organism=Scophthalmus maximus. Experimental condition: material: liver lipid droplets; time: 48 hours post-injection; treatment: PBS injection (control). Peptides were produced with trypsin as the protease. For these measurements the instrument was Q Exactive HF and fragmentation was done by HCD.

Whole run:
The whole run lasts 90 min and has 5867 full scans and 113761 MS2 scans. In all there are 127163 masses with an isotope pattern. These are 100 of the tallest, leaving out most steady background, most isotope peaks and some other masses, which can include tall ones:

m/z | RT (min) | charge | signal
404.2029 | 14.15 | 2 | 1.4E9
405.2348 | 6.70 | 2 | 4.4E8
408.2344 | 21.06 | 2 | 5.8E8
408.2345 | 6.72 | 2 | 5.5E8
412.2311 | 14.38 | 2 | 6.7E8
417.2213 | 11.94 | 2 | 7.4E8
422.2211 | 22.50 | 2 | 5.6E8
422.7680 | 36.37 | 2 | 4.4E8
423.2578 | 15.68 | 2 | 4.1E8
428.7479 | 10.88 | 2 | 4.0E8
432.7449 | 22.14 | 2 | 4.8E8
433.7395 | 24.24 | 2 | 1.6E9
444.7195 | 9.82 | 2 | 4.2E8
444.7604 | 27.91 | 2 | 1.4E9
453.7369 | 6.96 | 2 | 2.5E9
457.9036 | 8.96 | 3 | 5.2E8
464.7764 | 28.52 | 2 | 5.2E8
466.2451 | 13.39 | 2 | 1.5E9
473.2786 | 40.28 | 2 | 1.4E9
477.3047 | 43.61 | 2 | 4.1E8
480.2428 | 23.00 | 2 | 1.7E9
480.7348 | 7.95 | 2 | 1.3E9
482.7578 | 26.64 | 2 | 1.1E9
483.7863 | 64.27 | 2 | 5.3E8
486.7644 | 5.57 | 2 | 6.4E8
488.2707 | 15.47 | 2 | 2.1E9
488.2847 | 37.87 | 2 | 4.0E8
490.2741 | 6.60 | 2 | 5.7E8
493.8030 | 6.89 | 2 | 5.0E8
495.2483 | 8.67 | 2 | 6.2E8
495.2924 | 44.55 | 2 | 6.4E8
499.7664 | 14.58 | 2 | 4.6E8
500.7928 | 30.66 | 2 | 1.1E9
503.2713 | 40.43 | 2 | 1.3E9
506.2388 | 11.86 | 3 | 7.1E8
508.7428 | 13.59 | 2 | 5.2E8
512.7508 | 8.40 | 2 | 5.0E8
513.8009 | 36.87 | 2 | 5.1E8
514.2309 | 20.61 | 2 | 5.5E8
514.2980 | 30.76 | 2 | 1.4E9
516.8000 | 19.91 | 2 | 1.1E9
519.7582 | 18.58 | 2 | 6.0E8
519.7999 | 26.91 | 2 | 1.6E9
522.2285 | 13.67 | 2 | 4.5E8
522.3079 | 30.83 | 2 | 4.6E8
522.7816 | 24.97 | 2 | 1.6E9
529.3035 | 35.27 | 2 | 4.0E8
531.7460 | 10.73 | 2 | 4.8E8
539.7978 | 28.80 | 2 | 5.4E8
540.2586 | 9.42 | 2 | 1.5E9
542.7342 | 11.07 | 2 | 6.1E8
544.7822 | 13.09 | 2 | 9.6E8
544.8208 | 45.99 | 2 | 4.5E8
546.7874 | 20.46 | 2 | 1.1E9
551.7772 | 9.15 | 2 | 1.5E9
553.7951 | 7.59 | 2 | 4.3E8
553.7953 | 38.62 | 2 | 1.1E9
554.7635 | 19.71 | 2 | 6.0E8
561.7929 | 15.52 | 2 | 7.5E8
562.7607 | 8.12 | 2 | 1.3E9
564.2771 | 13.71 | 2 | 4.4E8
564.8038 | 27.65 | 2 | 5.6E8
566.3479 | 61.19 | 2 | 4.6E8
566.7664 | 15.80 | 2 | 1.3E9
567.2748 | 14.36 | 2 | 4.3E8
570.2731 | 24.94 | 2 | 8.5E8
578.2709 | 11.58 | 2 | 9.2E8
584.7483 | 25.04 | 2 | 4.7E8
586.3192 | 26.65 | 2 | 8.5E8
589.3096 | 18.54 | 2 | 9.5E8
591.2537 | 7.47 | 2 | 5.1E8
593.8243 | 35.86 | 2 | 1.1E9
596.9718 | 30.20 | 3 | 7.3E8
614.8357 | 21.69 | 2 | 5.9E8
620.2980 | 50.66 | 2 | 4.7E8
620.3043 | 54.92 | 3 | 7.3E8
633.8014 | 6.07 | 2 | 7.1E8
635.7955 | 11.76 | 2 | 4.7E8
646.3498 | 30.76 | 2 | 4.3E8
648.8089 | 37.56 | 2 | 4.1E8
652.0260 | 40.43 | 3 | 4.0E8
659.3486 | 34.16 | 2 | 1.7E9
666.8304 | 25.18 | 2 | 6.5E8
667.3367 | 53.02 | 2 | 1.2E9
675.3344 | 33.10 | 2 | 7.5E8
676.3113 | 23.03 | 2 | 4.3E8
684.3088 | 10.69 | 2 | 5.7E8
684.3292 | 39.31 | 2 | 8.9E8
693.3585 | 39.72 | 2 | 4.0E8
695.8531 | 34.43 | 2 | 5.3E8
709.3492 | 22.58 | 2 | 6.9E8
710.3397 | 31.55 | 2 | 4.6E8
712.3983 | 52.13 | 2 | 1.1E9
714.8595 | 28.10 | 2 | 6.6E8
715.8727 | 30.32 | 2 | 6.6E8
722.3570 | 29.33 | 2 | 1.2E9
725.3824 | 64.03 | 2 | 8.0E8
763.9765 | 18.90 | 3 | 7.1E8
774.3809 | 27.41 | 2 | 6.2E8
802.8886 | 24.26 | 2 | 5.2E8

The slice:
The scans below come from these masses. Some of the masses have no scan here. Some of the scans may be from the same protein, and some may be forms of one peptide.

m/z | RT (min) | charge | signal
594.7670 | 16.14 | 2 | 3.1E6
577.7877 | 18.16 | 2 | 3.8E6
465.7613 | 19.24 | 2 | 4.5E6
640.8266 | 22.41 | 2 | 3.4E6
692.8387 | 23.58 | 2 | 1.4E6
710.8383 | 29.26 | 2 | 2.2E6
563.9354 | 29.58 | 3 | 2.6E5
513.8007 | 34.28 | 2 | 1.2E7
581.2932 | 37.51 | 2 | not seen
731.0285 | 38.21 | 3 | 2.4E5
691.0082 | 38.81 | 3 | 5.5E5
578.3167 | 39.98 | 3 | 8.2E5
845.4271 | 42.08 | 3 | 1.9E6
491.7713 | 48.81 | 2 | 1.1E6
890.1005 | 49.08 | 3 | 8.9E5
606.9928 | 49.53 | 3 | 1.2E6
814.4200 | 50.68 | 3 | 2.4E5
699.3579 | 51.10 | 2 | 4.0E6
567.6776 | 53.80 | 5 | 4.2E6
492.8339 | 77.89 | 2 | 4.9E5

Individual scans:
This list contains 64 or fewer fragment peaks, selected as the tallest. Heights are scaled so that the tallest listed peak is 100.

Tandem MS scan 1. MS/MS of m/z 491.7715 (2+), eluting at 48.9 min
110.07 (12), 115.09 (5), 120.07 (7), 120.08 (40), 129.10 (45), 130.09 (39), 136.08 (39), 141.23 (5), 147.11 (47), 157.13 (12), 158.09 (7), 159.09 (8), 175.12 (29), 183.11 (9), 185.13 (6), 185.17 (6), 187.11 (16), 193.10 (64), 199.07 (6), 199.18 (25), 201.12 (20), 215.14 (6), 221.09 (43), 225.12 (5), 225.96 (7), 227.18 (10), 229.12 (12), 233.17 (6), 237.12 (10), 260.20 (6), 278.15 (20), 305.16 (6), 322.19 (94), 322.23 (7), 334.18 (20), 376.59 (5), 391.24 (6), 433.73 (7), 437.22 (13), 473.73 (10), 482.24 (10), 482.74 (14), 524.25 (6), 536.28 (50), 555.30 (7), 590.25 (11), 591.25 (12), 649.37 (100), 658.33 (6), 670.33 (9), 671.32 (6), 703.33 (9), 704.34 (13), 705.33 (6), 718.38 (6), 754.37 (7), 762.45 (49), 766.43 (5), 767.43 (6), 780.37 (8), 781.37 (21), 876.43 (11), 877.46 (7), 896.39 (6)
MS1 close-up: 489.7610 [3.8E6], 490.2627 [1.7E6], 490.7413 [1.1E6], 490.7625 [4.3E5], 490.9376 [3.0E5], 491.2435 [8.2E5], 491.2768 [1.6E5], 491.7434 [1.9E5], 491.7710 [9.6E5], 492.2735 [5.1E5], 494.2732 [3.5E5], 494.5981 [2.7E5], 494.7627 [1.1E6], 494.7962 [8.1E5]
Matched peaks: 120.08 Imm-F | 136.08 Imm-Y | 158.09 y1-NH3 | 175.12 y1 | 193.10 a2 | 199.18 II-CO internal | 221.09 b2 | 227.18 II internal | 305.16 y2-NH3 | 322.19 y2 | 334.18 b3 | 437.22 y3 | 536.28 y4 | 649.37 y5 | 762.45 y6
Top candidate: GYIIVDFR - 99%
Protein: V-type proton ATPase subunit a (F2P81_007618, A0A6A4SZX2)

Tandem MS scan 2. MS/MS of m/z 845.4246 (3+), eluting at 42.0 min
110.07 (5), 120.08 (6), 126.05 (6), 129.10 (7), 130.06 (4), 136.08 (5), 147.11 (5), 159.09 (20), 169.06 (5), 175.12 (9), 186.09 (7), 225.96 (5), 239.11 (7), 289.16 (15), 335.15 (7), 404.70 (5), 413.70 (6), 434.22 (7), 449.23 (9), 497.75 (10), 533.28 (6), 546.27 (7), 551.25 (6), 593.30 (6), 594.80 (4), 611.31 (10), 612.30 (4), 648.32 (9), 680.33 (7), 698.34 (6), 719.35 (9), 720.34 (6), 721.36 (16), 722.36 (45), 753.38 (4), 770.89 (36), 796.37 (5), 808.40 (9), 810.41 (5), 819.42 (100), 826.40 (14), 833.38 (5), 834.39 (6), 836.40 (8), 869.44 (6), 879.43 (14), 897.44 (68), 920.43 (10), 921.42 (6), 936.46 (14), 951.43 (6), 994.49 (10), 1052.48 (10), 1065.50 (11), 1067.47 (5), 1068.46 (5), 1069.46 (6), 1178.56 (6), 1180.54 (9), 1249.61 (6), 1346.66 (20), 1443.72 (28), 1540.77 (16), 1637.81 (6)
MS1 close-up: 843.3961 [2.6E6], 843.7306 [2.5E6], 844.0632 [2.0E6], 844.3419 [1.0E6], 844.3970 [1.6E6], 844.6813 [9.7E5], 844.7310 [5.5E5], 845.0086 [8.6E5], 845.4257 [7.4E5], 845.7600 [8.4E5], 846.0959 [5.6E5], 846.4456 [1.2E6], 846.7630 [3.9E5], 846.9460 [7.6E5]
Matched peaks: 110.07 Imm-H | 120.08 Imm-F | 175.12 y1 | 239.11 b2 | 289.16 y2 | 404.70 b8-H2O++ | 413.70 b8++ | 449.23 b9++ | 497.75 b10++ | 546.27 b11++ | 551.25 y4 | 593.30 b6-H2O | 594.80 b12++ | 611.31 b6 | 680.33 b7-H2O | 698.34 b7 | 721.36 y6 | 722.36 y13++ | 770.89 y14++ | 808.40 b8-H2O | 810.41 y15-H2O++ | 819.42 y15++ | 826.40 b8 | 879.43 b9-H2O | 897.44 b9 | 936.46 y8 | 994.49 b10 | 1065.50 y9 | 1178.56 y10 | 1249.61 y11 | 1346.66 y12 | 1443.72 y13 | 1540.77 y14 | 1637.81 y15
Top candidate: THSLTASQAPPPPALESQGLFDNR - 99%
Protein: V-type proton ATPase subunit a (F2P81_007618, A0A6A4SZX2)
Probably co-isolated: GQWGTVC[Carbamidomethyl]DDEWEM[Oxidation]SNADVVC[Carbamidomethyl]R, 3+, precursor 844.01. Ions: 186.09 b2 | 335.15 y2 | 434.22 y3 | 533.28 y4 | 648.32 y5 | 719.35 y6 | 920.43 y8

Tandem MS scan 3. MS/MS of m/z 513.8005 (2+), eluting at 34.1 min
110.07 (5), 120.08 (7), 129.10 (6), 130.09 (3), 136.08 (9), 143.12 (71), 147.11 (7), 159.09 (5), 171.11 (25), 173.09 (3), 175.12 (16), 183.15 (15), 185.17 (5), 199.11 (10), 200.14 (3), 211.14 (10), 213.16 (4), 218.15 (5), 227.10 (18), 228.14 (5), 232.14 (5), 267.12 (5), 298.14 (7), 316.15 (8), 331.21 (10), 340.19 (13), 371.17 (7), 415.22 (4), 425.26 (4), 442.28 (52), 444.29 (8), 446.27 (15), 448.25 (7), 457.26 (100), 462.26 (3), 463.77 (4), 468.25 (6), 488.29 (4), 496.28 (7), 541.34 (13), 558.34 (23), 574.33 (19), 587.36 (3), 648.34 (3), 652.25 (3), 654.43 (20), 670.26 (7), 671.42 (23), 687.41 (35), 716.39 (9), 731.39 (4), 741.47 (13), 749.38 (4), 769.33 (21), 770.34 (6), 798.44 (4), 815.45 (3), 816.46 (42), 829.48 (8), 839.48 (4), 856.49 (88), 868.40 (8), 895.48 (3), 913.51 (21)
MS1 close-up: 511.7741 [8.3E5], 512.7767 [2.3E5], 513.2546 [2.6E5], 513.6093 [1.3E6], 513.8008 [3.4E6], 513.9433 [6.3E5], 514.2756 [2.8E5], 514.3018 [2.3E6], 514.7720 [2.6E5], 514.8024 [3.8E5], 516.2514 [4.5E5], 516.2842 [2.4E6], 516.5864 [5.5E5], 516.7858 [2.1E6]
Matched peaks: 175.12 y1 | 183.15 a2 | 211.14 b2 | 340.19 b3 | 446.27 y4 | 448.25 y8-H2O++ | 457.26 y8++ | 468.25 PELQ internal | 574.33 y5 | 687.41 y6 | 798.44 y7-H2O | 816.46 y7 | 913.51 y8
Top candidate: LPELQSALR - 99%
Protein: V-type proton ATPase subunit a (F2P81_007618, A0A6A4SZX2)
Probably co-isolated: AMEHSNVVINLVGR, 3+, precursor 513.61. Ions: 232.14 y2 | 331.21 y3 | 444.29 y4 | 558.34 y5 | 670.26 b6 | 671.42 y6 | 769.33 b7

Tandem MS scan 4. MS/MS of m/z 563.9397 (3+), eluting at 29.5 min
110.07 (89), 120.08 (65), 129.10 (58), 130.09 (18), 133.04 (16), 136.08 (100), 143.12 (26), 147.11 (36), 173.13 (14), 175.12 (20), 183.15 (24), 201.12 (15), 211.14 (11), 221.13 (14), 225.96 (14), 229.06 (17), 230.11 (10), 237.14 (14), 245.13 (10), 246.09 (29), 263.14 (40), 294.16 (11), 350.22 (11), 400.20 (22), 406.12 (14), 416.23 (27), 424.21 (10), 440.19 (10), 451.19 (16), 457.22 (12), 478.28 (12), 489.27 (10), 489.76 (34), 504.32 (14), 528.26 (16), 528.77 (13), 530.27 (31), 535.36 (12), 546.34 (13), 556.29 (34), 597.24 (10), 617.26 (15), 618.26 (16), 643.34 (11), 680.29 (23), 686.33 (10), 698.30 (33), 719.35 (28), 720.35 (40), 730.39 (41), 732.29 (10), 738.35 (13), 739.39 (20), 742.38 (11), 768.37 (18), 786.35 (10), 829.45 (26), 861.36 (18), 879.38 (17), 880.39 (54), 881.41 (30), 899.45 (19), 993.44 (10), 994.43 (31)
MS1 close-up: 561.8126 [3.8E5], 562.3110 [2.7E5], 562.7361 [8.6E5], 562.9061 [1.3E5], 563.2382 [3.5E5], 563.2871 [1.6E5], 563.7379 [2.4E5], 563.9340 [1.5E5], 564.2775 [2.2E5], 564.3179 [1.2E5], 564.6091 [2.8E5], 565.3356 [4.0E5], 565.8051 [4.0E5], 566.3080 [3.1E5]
Matched peaks: 110.07 Imm-H | 136.08 Imm-Y | 175.12 y1 | 416.23 y4 | 530.27 y5 | 597.24 b5 | 643.34 y6 | 680.29 b6-H2O | 686.33 b12++ | 698.30 b6 | 730.39 y7 | 768.37 y14-NH3++ | 829.45 y8 | 861.36 b7
Top candidate: HMDVNTYVSINPSGR - 99%
Protein: Protocadherin-19 (pcdh19, A0A8D3AMU8)

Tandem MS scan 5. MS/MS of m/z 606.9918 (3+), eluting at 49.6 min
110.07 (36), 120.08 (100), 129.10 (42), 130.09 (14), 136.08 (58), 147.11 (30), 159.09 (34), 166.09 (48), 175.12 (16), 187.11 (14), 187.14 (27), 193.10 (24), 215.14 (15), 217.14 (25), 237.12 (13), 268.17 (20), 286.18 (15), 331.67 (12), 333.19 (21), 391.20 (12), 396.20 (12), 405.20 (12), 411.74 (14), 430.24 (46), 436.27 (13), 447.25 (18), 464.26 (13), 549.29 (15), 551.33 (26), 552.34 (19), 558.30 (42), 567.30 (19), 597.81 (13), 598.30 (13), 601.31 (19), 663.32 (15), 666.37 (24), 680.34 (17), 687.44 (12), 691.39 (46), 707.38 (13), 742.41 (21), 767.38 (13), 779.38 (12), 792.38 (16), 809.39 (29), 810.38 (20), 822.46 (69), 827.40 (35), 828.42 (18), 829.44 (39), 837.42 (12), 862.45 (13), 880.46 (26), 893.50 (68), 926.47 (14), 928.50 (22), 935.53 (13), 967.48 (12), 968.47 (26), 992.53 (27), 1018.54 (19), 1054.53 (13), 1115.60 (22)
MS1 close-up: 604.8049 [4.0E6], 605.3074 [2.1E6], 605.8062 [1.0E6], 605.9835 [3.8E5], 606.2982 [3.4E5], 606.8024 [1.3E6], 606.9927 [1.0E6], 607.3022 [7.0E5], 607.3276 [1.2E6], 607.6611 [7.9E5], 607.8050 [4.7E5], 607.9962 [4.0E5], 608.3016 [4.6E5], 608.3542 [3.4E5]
Matched peaks: 110.07 Imm-H | 120.08 Imm-F | 129.10 y1-H2O | 130.09 y1-NH3 | 147.11 y1 | 159.09 Imm-W | 331.67 b6-H2O++ | 333.19 y2 | 405.20 b7-H2O++ | 411.74 y7++ | 430.24 y3 | 447.25 y8++ | 567.30 y4 | 601.31 p-NH3+++ | 666.37 y5 | 680.34 b6 | 809.39 b7-H2O | 810.38 b7-NH3 | 822.46 y7 | 827.40 b7 | 828.42 b15-NH3++ | 893.50 y8 | 926.47 b8 | 1054.53 b10
Top candidate: QDVHLSFVAGVVHPWK - 99%
Protein: V-type proton ATPase subunit a (F2P81_007618, A0A6A4SZX2)
Probably co-isolated: VSVVSPEDILR, 2+, precursor 607.34. Ions: 175.12 y1 | 187.11 b2 | 286.18 b3 | 742.41 y6 | 829.44 y7 | 928.50 y8

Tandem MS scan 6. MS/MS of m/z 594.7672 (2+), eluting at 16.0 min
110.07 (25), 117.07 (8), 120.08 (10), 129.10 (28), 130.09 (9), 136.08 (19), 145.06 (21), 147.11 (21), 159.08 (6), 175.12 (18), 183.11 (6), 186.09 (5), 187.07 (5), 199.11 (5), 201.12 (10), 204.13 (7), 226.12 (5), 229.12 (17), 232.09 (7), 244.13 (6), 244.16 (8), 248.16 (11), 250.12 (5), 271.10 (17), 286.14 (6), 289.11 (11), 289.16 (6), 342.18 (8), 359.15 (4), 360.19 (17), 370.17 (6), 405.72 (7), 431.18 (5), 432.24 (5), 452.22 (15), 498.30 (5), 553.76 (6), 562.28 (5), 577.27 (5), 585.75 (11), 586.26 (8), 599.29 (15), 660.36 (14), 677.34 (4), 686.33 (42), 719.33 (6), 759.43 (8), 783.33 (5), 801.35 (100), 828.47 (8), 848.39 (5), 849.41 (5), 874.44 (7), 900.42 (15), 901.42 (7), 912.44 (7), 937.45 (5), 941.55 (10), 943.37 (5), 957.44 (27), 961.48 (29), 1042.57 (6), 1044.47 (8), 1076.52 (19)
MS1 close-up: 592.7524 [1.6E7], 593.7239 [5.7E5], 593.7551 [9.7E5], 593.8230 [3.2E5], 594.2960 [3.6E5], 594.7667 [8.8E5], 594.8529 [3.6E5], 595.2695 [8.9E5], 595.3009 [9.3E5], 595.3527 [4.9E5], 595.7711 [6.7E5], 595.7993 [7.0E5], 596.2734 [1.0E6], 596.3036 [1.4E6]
Matched peaks: 117.07 a2 | 120.08 Imm-F | 136.08 Imm-Y | 145.06 b2 | 175.12 y1 | 226.12 SGV-H2O internal | 232.09 b3 | 244.13 SGV internal | 271.10 b4-H2O | 289.11 b4 | 289.16 y2 | 359.15 SGVD internal | 370.17 b5-H2O | 452.22 y3 | 599.29 y4 | 686.33 y5 | 783.33 y6-H2O | 801.35 y6 | 900.42 y7 | 957.44 y8 | 1044.47 y9
Top candidate: SGSGVDSFYNR - 99%
Protein: V-type proton ATPase subunit a (F2P81_007618, A0A6A4SZX2)

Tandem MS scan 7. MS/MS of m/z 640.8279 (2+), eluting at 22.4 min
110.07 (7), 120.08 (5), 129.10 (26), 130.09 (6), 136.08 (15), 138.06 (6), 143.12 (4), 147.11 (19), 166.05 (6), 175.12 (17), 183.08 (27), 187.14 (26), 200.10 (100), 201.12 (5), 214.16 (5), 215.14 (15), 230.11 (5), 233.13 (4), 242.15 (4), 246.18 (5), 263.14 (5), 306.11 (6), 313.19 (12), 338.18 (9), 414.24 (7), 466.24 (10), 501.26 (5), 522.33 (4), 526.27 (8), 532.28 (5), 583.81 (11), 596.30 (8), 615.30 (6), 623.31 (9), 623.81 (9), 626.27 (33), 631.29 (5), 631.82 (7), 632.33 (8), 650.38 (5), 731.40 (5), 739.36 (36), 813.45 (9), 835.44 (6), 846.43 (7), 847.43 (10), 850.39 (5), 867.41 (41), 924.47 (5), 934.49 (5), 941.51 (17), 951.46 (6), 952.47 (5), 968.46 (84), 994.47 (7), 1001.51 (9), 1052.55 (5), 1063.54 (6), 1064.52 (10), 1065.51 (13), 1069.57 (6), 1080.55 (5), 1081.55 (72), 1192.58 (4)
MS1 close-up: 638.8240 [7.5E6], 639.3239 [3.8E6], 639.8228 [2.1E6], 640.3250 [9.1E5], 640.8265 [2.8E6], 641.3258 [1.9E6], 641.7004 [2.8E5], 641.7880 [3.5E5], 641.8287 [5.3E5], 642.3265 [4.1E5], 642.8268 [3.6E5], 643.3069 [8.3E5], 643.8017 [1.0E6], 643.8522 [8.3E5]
Matched peaks: 136.08 Imm-Y | 175.12 y1 | 183.08 b2-NH3 | 187.14 LT-CO internal | 200.10 b2 | 214.16 QL-CO internal | 215.14 LT internal | 230.11 TQ internal | 242.15 QL internal | 313.19 b3 | 338.18 y2 | 414.24 b4 | 466.24 y3 | 532.28 y8-H2O++ | 596.30 y9-H2O++ | 626.27 y4 | 631.82 p-H2O++ | 739.36 y5 | 850.39 y6-NH3 | 867.41 y6 | 968.46 y7 | 1063.54 y8-H2O | 1064.52 y8-NH3 | 1065.51 y8-NH3 iso1 | 1081.55 y8 | 1192.58 y9-NH3
Top candidate: AQLTQLC[Carbamidomethyl]QYR - 99%
Protein: V-type proton ATPase subunit a (F2P81_007618, A0A6A4SZX2)
Probably co-isolated: NPQQYQYLVK, 2+, precursor 640.84. Ions: 147.11 y1 | 246.18 y2 | 522.33 y4 | 650.38 y5 | 813.45 y6 | 941.51 y7 | 1069.57 y8

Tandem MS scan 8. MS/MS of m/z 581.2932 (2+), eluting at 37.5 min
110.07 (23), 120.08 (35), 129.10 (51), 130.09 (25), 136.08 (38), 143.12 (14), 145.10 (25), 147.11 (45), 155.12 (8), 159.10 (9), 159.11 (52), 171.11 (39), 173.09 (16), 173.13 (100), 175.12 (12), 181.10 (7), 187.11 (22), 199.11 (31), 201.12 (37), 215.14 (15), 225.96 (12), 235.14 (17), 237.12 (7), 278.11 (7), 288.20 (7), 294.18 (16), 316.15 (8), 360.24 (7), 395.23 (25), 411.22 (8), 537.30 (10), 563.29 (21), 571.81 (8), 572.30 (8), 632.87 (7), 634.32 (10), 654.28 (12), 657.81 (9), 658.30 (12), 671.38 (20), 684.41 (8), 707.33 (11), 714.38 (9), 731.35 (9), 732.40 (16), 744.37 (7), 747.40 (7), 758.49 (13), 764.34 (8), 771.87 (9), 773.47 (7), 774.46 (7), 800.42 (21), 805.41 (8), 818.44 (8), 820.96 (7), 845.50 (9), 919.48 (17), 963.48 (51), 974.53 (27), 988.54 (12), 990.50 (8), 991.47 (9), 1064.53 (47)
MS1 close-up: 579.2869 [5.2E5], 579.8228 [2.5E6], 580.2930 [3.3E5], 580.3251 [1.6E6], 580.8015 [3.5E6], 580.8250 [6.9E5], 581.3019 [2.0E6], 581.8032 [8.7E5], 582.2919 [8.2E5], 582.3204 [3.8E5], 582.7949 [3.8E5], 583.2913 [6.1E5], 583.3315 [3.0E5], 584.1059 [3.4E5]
Matched peaks: 120.08 Imm-F | 129.10 y1-H2O | 130.09 y1-NH3 | 136.08 Imm-Y | 147.11 y1 | 171.11 a2 | 181.10 b2-H2O | 199.11 b2 | 294.18 y2 | 395.23 y3 | 654.28 b5 | 671.38 y5 | 800.42 y6 | 963.48 y7 | 1064.53 y8
Top candidate: PTYEYITFK - 99%
Protein: V-type proton ATPase subunit a (F2P81_007618, A0A6A4SZX2)

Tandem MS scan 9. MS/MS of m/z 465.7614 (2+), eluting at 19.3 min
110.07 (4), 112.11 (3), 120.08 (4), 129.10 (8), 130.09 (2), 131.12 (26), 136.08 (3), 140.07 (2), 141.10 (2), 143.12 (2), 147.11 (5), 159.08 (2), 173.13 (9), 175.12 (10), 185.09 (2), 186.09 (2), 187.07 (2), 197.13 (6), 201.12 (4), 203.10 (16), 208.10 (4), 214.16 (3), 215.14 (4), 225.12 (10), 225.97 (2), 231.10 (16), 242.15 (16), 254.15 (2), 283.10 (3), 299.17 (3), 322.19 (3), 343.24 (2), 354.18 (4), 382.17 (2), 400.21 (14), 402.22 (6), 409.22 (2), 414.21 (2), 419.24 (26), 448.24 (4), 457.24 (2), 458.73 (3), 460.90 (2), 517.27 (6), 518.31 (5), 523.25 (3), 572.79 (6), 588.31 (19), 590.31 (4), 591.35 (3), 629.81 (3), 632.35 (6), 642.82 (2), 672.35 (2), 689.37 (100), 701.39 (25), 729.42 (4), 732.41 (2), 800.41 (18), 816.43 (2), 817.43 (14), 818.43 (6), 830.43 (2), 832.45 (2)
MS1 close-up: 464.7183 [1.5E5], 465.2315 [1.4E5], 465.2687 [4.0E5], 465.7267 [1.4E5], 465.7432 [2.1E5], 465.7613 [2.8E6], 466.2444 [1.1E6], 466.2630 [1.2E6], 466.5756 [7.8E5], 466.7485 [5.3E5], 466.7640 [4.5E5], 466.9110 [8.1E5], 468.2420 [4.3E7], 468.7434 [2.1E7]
Matched peaks: 120.08 Imm-F | 175.12 y1 | 186.09 QG internal | 197.13 VP internal | 214.16 a2 | 225.12 b2-NH3 | 242.15 b2 | 299.17 b3 | 322.19 y2 | 402.22 y3-NH3 | 409.22 y7++ | 419.24 y3 | 457.24 p-NH3++ | 518.31 y4 | 632.35 y5 | 672.35 y6-NH3 | 689.37 y6 | 800.41 y7-NH3 | 817.43 y7
Top candidate: LQGNVPFR - 99%
Protein: Protocadherin-19 (pcdh19, A0A8D3AMU8)

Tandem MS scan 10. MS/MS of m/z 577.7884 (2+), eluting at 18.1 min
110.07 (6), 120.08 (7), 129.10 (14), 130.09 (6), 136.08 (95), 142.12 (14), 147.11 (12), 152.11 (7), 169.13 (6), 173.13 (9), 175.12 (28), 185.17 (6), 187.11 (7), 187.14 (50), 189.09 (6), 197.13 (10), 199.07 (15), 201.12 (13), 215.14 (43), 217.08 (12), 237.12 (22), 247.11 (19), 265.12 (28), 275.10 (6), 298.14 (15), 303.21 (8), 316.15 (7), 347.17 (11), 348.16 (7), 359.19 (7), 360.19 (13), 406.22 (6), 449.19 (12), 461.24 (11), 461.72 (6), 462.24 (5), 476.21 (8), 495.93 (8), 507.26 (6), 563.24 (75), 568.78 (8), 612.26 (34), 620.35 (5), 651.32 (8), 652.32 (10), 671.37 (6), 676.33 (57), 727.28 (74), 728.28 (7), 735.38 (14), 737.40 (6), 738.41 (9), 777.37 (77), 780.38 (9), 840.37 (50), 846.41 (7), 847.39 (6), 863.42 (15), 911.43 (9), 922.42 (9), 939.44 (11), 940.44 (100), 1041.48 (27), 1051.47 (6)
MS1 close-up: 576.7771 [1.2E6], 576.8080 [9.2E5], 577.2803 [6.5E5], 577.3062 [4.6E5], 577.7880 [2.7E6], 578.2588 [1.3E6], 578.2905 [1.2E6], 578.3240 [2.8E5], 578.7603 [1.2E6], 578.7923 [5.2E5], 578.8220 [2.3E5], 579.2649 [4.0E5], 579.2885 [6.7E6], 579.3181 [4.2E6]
Matched peaks: 136.08 Imm-Y | 173.13 IS-CO internal | 175.12 y1 | 187.14 a2 | 197.13 b2-H2O | 201.12 IS internal | 215.14 b2 | 237.12 TY-CO internal | 247.11 TY-H2O internal | 265.12 TY internal | 347.17 y3 | 360.19 b3-H2O | 461.24 b4-H2O | 461.72 y8-H2O++ | 476.21 y4 | 563.24 y5 | 568.78 p-H2O++ | 676.33 y6 | 777.37 y7 | 922.42 y8-H2O | 940.44 y8 | 1041.48 y9
Top candidate: LTYTISEGDR - 99%
Protein: Protocadherin-19 (pcdh19, A0A8D3AMU8)
Probably co-isolated: ESVLDYC[Carbamidomethyl]NR, 2+, precursor 578.26. Ions: 217.08 b2 | 316.15 b3 | 449.19 y3 | 612.26 y4 | 727.28 y5 | 840.37 y6 | 939.44 y7

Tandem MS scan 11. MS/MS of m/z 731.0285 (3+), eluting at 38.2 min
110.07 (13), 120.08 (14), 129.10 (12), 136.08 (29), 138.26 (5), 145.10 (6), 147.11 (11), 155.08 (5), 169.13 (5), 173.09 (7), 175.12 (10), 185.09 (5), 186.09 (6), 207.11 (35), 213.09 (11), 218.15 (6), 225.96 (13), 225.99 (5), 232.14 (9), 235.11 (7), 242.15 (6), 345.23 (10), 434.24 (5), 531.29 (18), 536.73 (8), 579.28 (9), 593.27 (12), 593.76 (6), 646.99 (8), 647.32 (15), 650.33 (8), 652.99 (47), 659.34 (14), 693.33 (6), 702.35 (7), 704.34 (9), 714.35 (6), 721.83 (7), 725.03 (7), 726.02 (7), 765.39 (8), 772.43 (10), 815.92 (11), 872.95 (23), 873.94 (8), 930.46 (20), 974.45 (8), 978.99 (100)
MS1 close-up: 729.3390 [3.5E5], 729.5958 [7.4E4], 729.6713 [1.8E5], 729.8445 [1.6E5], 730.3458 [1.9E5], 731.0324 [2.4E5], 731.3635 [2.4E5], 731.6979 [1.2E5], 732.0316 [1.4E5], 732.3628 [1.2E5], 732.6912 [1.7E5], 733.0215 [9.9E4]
Matched peaks: 136.08 Imm-Y | 175.12 y1 | 185.09 PD-CO internal | 207.11 a2 | 213.09 PD internal | 232.14 y2 | 235.11 b2 | 242.15 LQ internal | 531.29 y5 | 652.99 y17+++ | 659.34 y6 | 765.39 y13++ | 772.43 y7 | 815.92 y14++ | 872.95 y15++ | 930.46 y16++ | 978.99 y17++
Top candidate: AYPDNTTEREEILQGLEGR - 99%
Protein: V-type proton ATPase subunit a (F2P81_007618, A0A6A4SZX2)

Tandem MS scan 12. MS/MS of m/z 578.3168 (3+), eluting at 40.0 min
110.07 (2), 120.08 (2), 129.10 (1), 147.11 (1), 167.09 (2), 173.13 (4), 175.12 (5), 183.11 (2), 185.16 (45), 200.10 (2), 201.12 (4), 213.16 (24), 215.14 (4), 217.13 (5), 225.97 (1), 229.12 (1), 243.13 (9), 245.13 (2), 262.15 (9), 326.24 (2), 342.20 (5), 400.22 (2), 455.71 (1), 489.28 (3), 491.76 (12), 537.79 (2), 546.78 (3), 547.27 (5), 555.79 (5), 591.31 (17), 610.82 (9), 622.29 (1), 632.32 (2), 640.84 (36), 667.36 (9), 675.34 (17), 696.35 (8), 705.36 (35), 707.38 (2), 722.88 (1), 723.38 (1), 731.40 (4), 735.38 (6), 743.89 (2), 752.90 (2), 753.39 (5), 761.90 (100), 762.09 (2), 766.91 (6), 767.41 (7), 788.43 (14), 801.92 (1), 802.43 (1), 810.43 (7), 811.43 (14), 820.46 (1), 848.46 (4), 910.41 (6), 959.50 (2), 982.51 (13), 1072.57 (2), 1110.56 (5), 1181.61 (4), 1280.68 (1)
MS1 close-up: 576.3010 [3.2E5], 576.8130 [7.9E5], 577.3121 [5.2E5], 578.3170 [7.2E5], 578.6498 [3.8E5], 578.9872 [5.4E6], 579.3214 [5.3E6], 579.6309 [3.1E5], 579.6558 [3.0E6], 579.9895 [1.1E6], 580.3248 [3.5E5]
Matched peaks: 120.08 Imm-F | 173.13 a2 | 175.12 y1 | 183.11 b2-H2O | 201.12 b2 | 245.13 y2-NH3 | 262.15 y2 | 400.22 b4 | 610.82 y11++ | 667.36 y12++ | 722.88 y13-NH3++ | 723.38 y13-NH3++ iso1 | 731.40 y13++ | 766.91 y14++ | 767.41 y14++ iso1 | 801.92 y15-NH3++ | 810.43 y15++
Top candidate: LSAQIFSGVVRPTDSR - 90%
Protein: non-specific serine/threonine protein kinase (F2P81_018466, A0A6A4SE10)

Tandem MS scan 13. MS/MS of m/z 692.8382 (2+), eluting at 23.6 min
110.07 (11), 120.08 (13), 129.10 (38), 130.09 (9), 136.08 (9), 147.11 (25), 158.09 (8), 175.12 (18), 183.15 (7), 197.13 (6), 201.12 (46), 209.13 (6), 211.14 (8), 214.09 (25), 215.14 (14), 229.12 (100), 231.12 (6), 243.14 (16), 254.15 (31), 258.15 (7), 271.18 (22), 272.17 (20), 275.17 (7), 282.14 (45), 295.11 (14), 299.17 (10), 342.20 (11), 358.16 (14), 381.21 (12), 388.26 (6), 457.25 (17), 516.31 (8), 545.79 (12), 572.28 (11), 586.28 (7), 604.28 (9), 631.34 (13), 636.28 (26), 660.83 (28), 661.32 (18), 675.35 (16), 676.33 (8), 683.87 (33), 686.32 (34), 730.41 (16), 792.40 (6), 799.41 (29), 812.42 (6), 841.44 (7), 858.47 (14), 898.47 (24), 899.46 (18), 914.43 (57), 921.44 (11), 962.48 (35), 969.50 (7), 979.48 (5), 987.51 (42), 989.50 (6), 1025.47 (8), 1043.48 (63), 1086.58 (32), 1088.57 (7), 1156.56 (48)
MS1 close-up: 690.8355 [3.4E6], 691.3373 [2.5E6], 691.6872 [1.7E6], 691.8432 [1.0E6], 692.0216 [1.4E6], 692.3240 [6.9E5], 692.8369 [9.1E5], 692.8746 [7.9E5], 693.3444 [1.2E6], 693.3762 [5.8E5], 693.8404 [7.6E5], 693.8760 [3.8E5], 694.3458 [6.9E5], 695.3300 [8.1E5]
Matched peaks: 158.09 y1-NH3 | 175.12 y1 | 201.12 a2 | 229.12 b2 | 272.17 y2 | 342.20 b3 | 358.16 IED internal | 457.25 y4 | 572.28 y5 | 586.28 b5 | 686.32 y6 | 799.41 y7 | 914.43 y8 | 1025.47 y9-H2O | 1043.48 y9 | 1156.56 y10
Top candidate: VEIEDLNDNAPR - 99%
Protein: Protocadherin-19 (pcdh19, A0A8D3AMU8)

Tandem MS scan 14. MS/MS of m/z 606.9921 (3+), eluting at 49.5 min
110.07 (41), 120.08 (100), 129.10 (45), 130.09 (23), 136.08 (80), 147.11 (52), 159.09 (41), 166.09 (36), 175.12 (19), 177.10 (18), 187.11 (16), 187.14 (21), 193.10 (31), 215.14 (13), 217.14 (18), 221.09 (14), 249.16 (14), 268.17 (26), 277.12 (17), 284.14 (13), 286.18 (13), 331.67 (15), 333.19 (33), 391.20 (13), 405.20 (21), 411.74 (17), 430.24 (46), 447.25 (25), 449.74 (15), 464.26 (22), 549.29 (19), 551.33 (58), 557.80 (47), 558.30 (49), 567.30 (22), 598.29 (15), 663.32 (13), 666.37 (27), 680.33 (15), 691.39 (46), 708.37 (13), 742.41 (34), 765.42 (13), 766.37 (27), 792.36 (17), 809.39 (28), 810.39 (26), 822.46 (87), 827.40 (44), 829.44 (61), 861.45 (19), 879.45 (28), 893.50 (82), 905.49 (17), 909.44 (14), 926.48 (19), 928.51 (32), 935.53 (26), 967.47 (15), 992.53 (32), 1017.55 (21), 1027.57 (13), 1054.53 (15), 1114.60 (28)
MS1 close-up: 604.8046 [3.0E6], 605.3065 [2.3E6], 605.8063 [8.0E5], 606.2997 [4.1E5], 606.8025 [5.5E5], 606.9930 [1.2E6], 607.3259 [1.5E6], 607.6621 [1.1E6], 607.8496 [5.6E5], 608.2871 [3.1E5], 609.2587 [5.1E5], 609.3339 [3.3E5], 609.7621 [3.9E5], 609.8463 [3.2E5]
Same precursor as scan 5 and at about the same time. Recurring here: scan 5's y1, y2, y3, y5, y7, y7++, y8 and y8++.
Matched peaks: 110.07 Imm-H | 120.08 Imm-F | 129.10 y1-H2O | 130.09 y1-NH3 | 147.11 y1 | 159.09 Imm-W | 284.14 PW internal | 331.67 b6-H2O++ | 333.19 y2 | 405.20 b7-H2O++ | 411.74 y7++ | 430.24 y3 | 447.25 y8++ | 549.29 y4-H2O | 663.32 b6-NH3 | 666.37 y5 | 680.33 b6 | 809.39 b7-H2O | 810.39 b7-NH3 | 822.46 y7 | 827.40 b7 | 893.50 y8 | 909.44 b8-NH3 | 926.48 b8 | 1054.53 b10
Top candidate: QDVHLSFVAGVVHPWK - 99%
Protein: V-type proton ATPase subunit a (F2P81_007618, A0A6A4SZX2)
Probably co-isolated: VSVVSPEDILR, 2+, precursor 607.34. Ions: 175.12 y1 | 187.11 b2 | 286.18 b3 | 742.41 y6 | 829.44 y7 | 928.51 y8

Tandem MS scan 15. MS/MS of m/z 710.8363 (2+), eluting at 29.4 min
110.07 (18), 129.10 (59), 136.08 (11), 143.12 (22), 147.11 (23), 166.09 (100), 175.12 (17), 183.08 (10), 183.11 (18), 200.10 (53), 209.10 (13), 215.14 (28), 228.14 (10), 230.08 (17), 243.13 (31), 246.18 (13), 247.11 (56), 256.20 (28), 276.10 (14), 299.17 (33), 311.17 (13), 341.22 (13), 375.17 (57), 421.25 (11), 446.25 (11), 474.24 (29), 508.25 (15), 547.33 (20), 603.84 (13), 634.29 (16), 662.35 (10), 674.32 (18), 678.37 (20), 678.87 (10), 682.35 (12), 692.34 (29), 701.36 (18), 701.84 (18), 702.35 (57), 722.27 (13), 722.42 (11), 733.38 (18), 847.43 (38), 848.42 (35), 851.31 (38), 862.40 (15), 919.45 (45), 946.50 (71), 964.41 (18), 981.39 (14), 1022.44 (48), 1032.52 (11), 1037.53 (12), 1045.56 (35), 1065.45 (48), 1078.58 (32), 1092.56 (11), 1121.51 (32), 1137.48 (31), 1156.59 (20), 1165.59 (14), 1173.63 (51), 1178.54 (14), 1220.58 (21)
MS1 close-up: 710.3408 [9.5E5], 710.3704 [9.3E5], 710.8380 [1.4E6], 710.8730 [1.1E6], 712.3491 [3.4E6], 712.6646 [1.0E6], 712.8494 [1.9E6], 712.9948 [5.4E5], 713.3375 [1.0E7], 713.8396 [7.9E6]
Matched peaks: 175.12 y1 | 215.14 a2 | 243.13 b2 | 701.84 p-H2O++ | 722.27 y5 | 851.31 y6 | 964.41 y7 | 1065.45 y8 | 1178.54 y9
Top candidate: ELITIEEEC[Carbamidomethyl]ER - 90%
Protein: V-type proton ATPase subunit a (F2P81_007618, A0A6A4SZX2)
Probably co-isolated: VM[Oxidation]QVVNADAMVVK, 2+, precursor 710.37. Ions: 147.11 y1 | 246.18 y2 | 247.11 b2 | 375.17 b3 | 474.24 b4 | 547.33 y5 | 662.35 y6 | 847.43 y8 | 946.50 y9 | 1045.56 y10 | 1173.63 y11

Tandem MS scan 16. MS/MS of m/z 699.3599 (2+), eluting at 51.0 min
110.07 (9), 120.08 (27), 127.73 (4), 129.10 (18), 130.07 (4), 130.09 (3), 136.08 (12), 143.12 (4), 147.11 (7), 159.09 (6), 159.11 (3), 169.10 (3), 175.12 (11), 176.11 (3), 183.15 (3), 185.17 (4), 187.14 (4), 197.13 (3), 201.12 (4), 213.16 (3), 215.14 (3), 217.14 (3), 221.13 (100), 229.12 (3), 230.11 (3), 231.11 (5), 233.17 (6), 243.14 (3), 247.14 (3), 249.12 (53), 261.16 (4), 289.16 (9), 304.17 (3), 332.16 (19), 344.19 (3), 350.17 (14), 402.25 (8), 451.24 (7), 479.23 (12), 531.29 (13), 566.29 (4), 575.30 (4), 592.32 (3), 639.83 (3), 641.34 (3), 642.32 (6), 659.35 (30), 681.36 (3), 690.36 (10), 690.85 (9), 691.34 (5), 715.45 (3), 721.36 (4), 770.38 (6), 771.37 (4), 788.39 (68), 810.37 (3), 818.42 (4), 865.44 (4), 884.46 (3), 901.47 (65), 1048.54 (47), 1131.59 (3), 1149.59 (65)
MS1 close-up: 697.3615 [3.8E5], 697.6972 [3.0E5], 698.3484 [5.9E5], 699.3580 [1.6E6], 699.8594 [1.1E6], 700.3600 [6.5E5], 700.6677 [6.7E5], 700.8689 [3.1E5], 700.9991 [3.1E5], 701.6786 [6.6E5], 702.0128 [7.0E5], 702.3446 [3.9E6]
Matched peaks: 120.08 Imm-F | 175.12 y1 | 215.14 LE-CO internal | 221.13 a2 | 231.11 b2-H2O | 233.17 FL-CO internal | 243.14 LE internal | 249.12 b2 | 261.16 FL internal | 289.16 y2 | 332.16 b3-H2O | 350.17 b3 | 402.25 y3 | 451.24 y7++ | 479.23 b4-H2O | 531.29 y4 | 566.29 y9-H2O++ | 575.30 y9++ | 592.32 b5-H2O | 639.83 y10-H2O++ | 641.34 y5-H2O | 642.32 y5-NH3 | 659.35 y5 | 721.36 b6-H2O | 770.38 y6-H2O | 771.37 y6-NH3 | 788.39 y6 | 901.47 y7 | 1048.54 y8 | 1131.59 y9-H2O | 1149.59 y9
Top candidate: TFTFLEQEINR - 99%
Protein: V-type proton ATPase subunit a (F2P81_007618, A0A6A4SZX2)

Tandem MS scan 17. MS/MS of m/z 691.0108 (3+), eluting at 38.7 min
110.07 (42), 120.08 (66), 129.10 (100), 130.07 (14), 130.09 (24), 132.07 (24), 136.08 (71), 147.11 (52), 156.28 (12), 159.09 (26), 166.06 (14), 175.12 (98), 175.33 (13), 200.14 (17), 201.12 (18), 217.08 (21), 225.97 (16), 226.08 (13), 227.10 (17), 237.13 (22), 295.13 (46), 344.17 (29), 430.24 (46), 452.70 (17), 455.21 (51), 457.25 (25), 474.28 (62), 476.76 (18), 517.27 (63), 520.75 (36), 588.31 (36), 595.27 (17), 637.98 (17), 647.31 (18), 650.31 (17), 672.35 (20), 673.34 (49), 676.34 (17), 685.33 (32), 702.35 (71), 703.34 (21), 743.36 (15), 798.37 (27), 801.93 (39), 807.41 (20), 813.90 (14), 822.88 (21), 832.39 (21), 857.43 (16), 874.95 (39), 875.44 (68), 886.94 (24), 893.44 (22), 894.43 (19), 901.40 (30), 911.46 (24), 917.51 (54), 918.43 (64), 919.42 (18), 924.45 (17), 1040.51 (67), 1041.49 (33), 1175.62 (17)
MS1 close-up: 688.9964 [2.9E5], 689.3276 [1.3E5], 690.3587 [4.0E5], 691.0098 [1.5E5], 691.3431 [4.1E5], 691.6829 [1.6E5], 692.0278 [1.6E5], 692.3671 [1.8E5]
Matched peaks: 110.07 Imm-H | 120.08 Imm-F | 175.12 y1 | 430.24 y4 | 517.27 y5 | 520.75 b9++ | 588.31 y6 | 676.34 b12-H2O++ | 685.33 b12++ | 702.35 y7 | 798.37 b7 | 893.44 b8-H2O | 901.40 y9-NH3 | 911.46 b8 | 918.43 y9 | 1040.51 b9
Top candidate: FPTSHIDIEISENASPGTR - 99%
Protein: Protocadherin-19 (pcdh19, A0A8D3AMU8)

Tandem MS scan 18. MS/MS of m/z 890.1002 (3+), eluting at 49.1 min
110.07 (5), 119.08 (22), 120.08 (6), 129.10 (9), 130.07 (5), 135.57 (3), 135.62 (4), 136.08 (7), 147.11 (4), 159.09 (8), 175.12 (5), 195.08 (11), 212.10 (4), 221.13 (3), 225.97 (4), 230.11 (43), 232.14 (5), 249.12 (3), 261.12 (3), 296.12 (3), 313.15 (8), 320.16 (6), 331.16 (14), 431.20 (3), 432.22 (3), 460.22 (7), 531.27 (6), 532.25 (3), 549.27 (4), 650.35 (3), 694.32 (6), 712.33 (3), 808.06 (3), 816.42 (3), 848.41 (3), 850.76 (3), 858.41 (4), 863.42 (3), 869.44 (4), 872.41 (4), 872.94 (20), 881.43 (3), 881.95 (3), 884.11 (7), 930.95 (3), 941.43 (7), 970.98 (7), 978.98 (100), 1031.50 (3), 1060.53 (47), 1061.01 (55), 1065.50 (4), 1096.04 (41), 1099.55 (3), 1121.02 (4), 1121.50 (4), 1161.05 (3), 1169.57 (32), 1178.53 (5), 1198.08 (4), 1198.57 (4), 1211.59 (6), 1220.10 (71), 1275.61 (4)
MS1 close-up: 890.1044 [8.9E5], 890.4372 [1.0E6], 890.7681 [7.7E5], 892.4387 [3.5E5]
Compared with scan 11, the neutral mass is about 477.22 Da heavier. Recurring here: that scan's y1, y2, y15++ and y17++. Shifted by that mass: scan 11's b2 to 712.33 (b6 here).
Matched peaks: 120.08 Imm-F | 136.08 Imm-Y | 175.12 y1 | 212.10 b2-H2O | 221.13 TF-CO internal | 230.11 b2 | 232.14 y2 | 249.12 TF internal | 261.12 YP internal | 313.15 b3-H2O | 320.16 TFA internal | 331.16 b3 | 460.22 b4-H2O | 549.27 b5 | 650.35 y11++ | 694.32 b6-H2O | 712.33 b6 | 872.94 y15++ | 884.11 p-H2O+++ | 978.98 y17++ | 1060.53 y18++ | 1096.04 y19++ | 1121.50 b10-H2O | 1161.05 y20-NH3++ | 1169.57 y20++ | 1211.59 y21-NH3++ | 1220.10 y21++ | 1275.61 y22-NH3++
Top candidate: TQTFAYPDNTTEREEILQGLEGR - 90%
Protein: V-type proton ATPase subunit a (F2P81_007618, A0A6A4SZX2)

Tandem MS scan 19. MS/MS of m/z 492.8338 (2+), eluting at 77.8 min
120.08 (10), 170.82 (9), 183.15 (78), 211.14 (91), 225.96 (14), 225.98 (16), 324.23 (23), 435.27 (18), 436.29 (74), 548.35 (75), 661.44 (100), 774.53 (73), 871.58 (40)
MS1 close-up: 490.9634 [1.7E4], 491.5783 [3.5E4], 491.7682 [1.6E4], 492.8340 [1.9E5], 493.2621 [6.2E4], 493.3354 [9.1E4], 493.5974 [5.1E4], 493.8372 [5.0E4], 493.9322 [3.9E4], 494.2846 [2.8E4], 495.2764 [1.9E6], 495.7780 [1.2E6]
Matched peaks: 120.08 Imm-F | 183.15 a2 | 211.14 b2 | 436.29 y7++ | 774.53 y6 | 871.58 y7
Top candidate: LPFLLLIR - 25% / IPFILILR - 25% / none of these - 50%
Mass alone cannot separate the I and L versions.
Protein: Uncharacterized protein (F2P81_008414, A0A6A4T5H7), if the peptide is right

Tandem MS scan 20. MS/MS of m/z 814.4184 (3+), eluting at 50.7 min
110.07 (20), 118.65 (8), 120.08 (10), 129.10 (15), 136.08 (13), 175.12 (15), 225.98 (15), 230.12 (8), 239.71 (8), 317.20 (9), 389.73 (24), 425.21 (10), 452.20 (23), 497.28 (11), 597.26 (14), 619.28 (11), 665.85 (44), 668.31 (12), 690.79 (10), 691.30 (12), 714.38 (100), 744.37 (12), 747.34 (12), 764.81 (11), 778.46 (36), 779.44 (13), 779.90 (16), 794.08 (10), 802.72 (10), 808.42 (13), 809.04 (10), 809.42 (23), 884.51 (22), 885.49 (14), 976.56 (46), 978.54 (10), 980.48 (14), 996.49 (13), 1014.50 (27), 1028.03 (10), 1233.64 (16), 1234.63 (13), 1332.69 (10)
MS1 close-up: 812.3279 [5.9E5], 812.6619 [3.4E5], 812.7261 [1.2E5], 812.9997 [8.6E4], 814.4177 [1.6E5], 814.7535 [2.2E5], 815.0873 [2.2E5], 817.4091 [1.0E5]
Matched peaks: 175.12 y1 | 389.73 y7++ | 452.20 PPPC[Carbamidomethyl] internal | 619.28 b6 | 665.85 y12++ | 714.38 y13++ | 747.34 b7 | 778.46 y7 | 808.42 p-H2O+++ | 976.56 y9 | 996.49 b10-H2O | 1014.50 b10 | 1233.64 y11
Top candidate: SM[Oxidation]SPSLQGPLPPPC[Carbamidomethyl]PTPLAPQPR - 90%
Protein: a variant or close relative of V-type proton ATPase subunit a (F2P81_007618, A0A6A4SZX2)

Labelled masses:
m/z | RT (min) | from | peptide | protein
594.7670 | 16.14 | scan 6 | SGSGVDSFYNR | V-type proton ATPase subunit a (A0A6A4SZX2)
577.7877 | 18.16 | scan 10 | LTYTISEGDR | pcdh19
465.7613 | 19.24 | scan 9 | LQGNVPFR | pcdh19
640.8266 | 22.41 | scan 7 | AQLTQLC[Carbamidomethyl]QYR | V-type proton ATPase subunit a (A0A6A4SZX2)
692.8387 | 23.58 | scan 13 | VEIEDLNDNAPR | pcdh19
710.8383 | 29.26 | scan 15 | ELITIEEEC[Carbamidomethyl]ER | V-type proton ATPase subunit a (A0A6A4SZX2)
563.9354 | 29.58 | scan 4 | HMDVNTYVSINPSGR | pcdh19
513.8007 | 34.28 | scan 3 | LPELQSALR | V-type proton ATPase subunit a (A0A6A4SZX2)
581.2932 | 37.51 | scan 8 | PTYEYITFK | V-type proton ATPase subunit a (A0A6A4SZX2)
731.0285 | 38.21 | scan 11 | AYPDNTTEREEILQGLEGR | V-type proton ATPase subunit a (A0A6A4SZX2)
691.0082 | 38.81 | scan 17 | FPTSHIDIEISENASPGTR | pcdh19
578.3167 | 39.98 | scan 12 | LSAQIFSGVVRPTDSR | non-specific serine/threonine protein kinase (A0A6A4SE10)
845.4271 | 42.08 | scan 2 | THSLTASQAPPPPALESQGLFDNR | V-type proton ATPase subunit a (A0A6A4SZX2)
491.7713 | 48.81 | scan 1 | GYIIVDFR | V-type proton ATPase subunit a (A0A6A4SZX2)
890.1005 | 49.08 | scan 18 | TQTFAYPDNTTEREEILQGLEGR | V-type proton ATPase subunit a (A0A6A4SZX2)
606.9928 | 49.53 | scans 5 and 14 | QDVHLSFVAGVVHPWK | V-type proton ATPase subunit a (A0A6A4SZX2)
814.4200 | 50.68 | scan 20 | SM[Oxidation]SPSLQGPLPPPC[Carbamidomethyl]PTPLAPQPR | a variant or close relative of V-type proton ATPase subunit a (A0A6A4SZX2)
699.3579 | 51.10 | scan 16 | TFTFLEQEINR | V-type proton ATPase subunit a (A0A6A4SZX2)
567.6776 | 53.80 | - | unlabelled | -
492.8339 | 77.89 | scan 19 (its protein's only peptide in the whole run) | LPFLLLIR (only a guess) | Uncharacterized protein (A0A6A4T5H7), if the peptide is right (rests on one peptide)

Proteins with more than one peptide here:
- Scans 1, 2, 3, 5, 6, 7, 8, 11, 14, 15, 16, 18 and 20: 12 peptides of V-type proton ATPase subunit a (F2P81_007618, A0A6A4SZX2) or of its close relatives.
- Scans 4, 9, 10, 13 and 17: 5 peptides of Protocadherin-19 (pcdh19, A0A8D3AMU8). These scans cover residues 118-148, 389-396, 500-514 and 603-612 of its 1092 residues.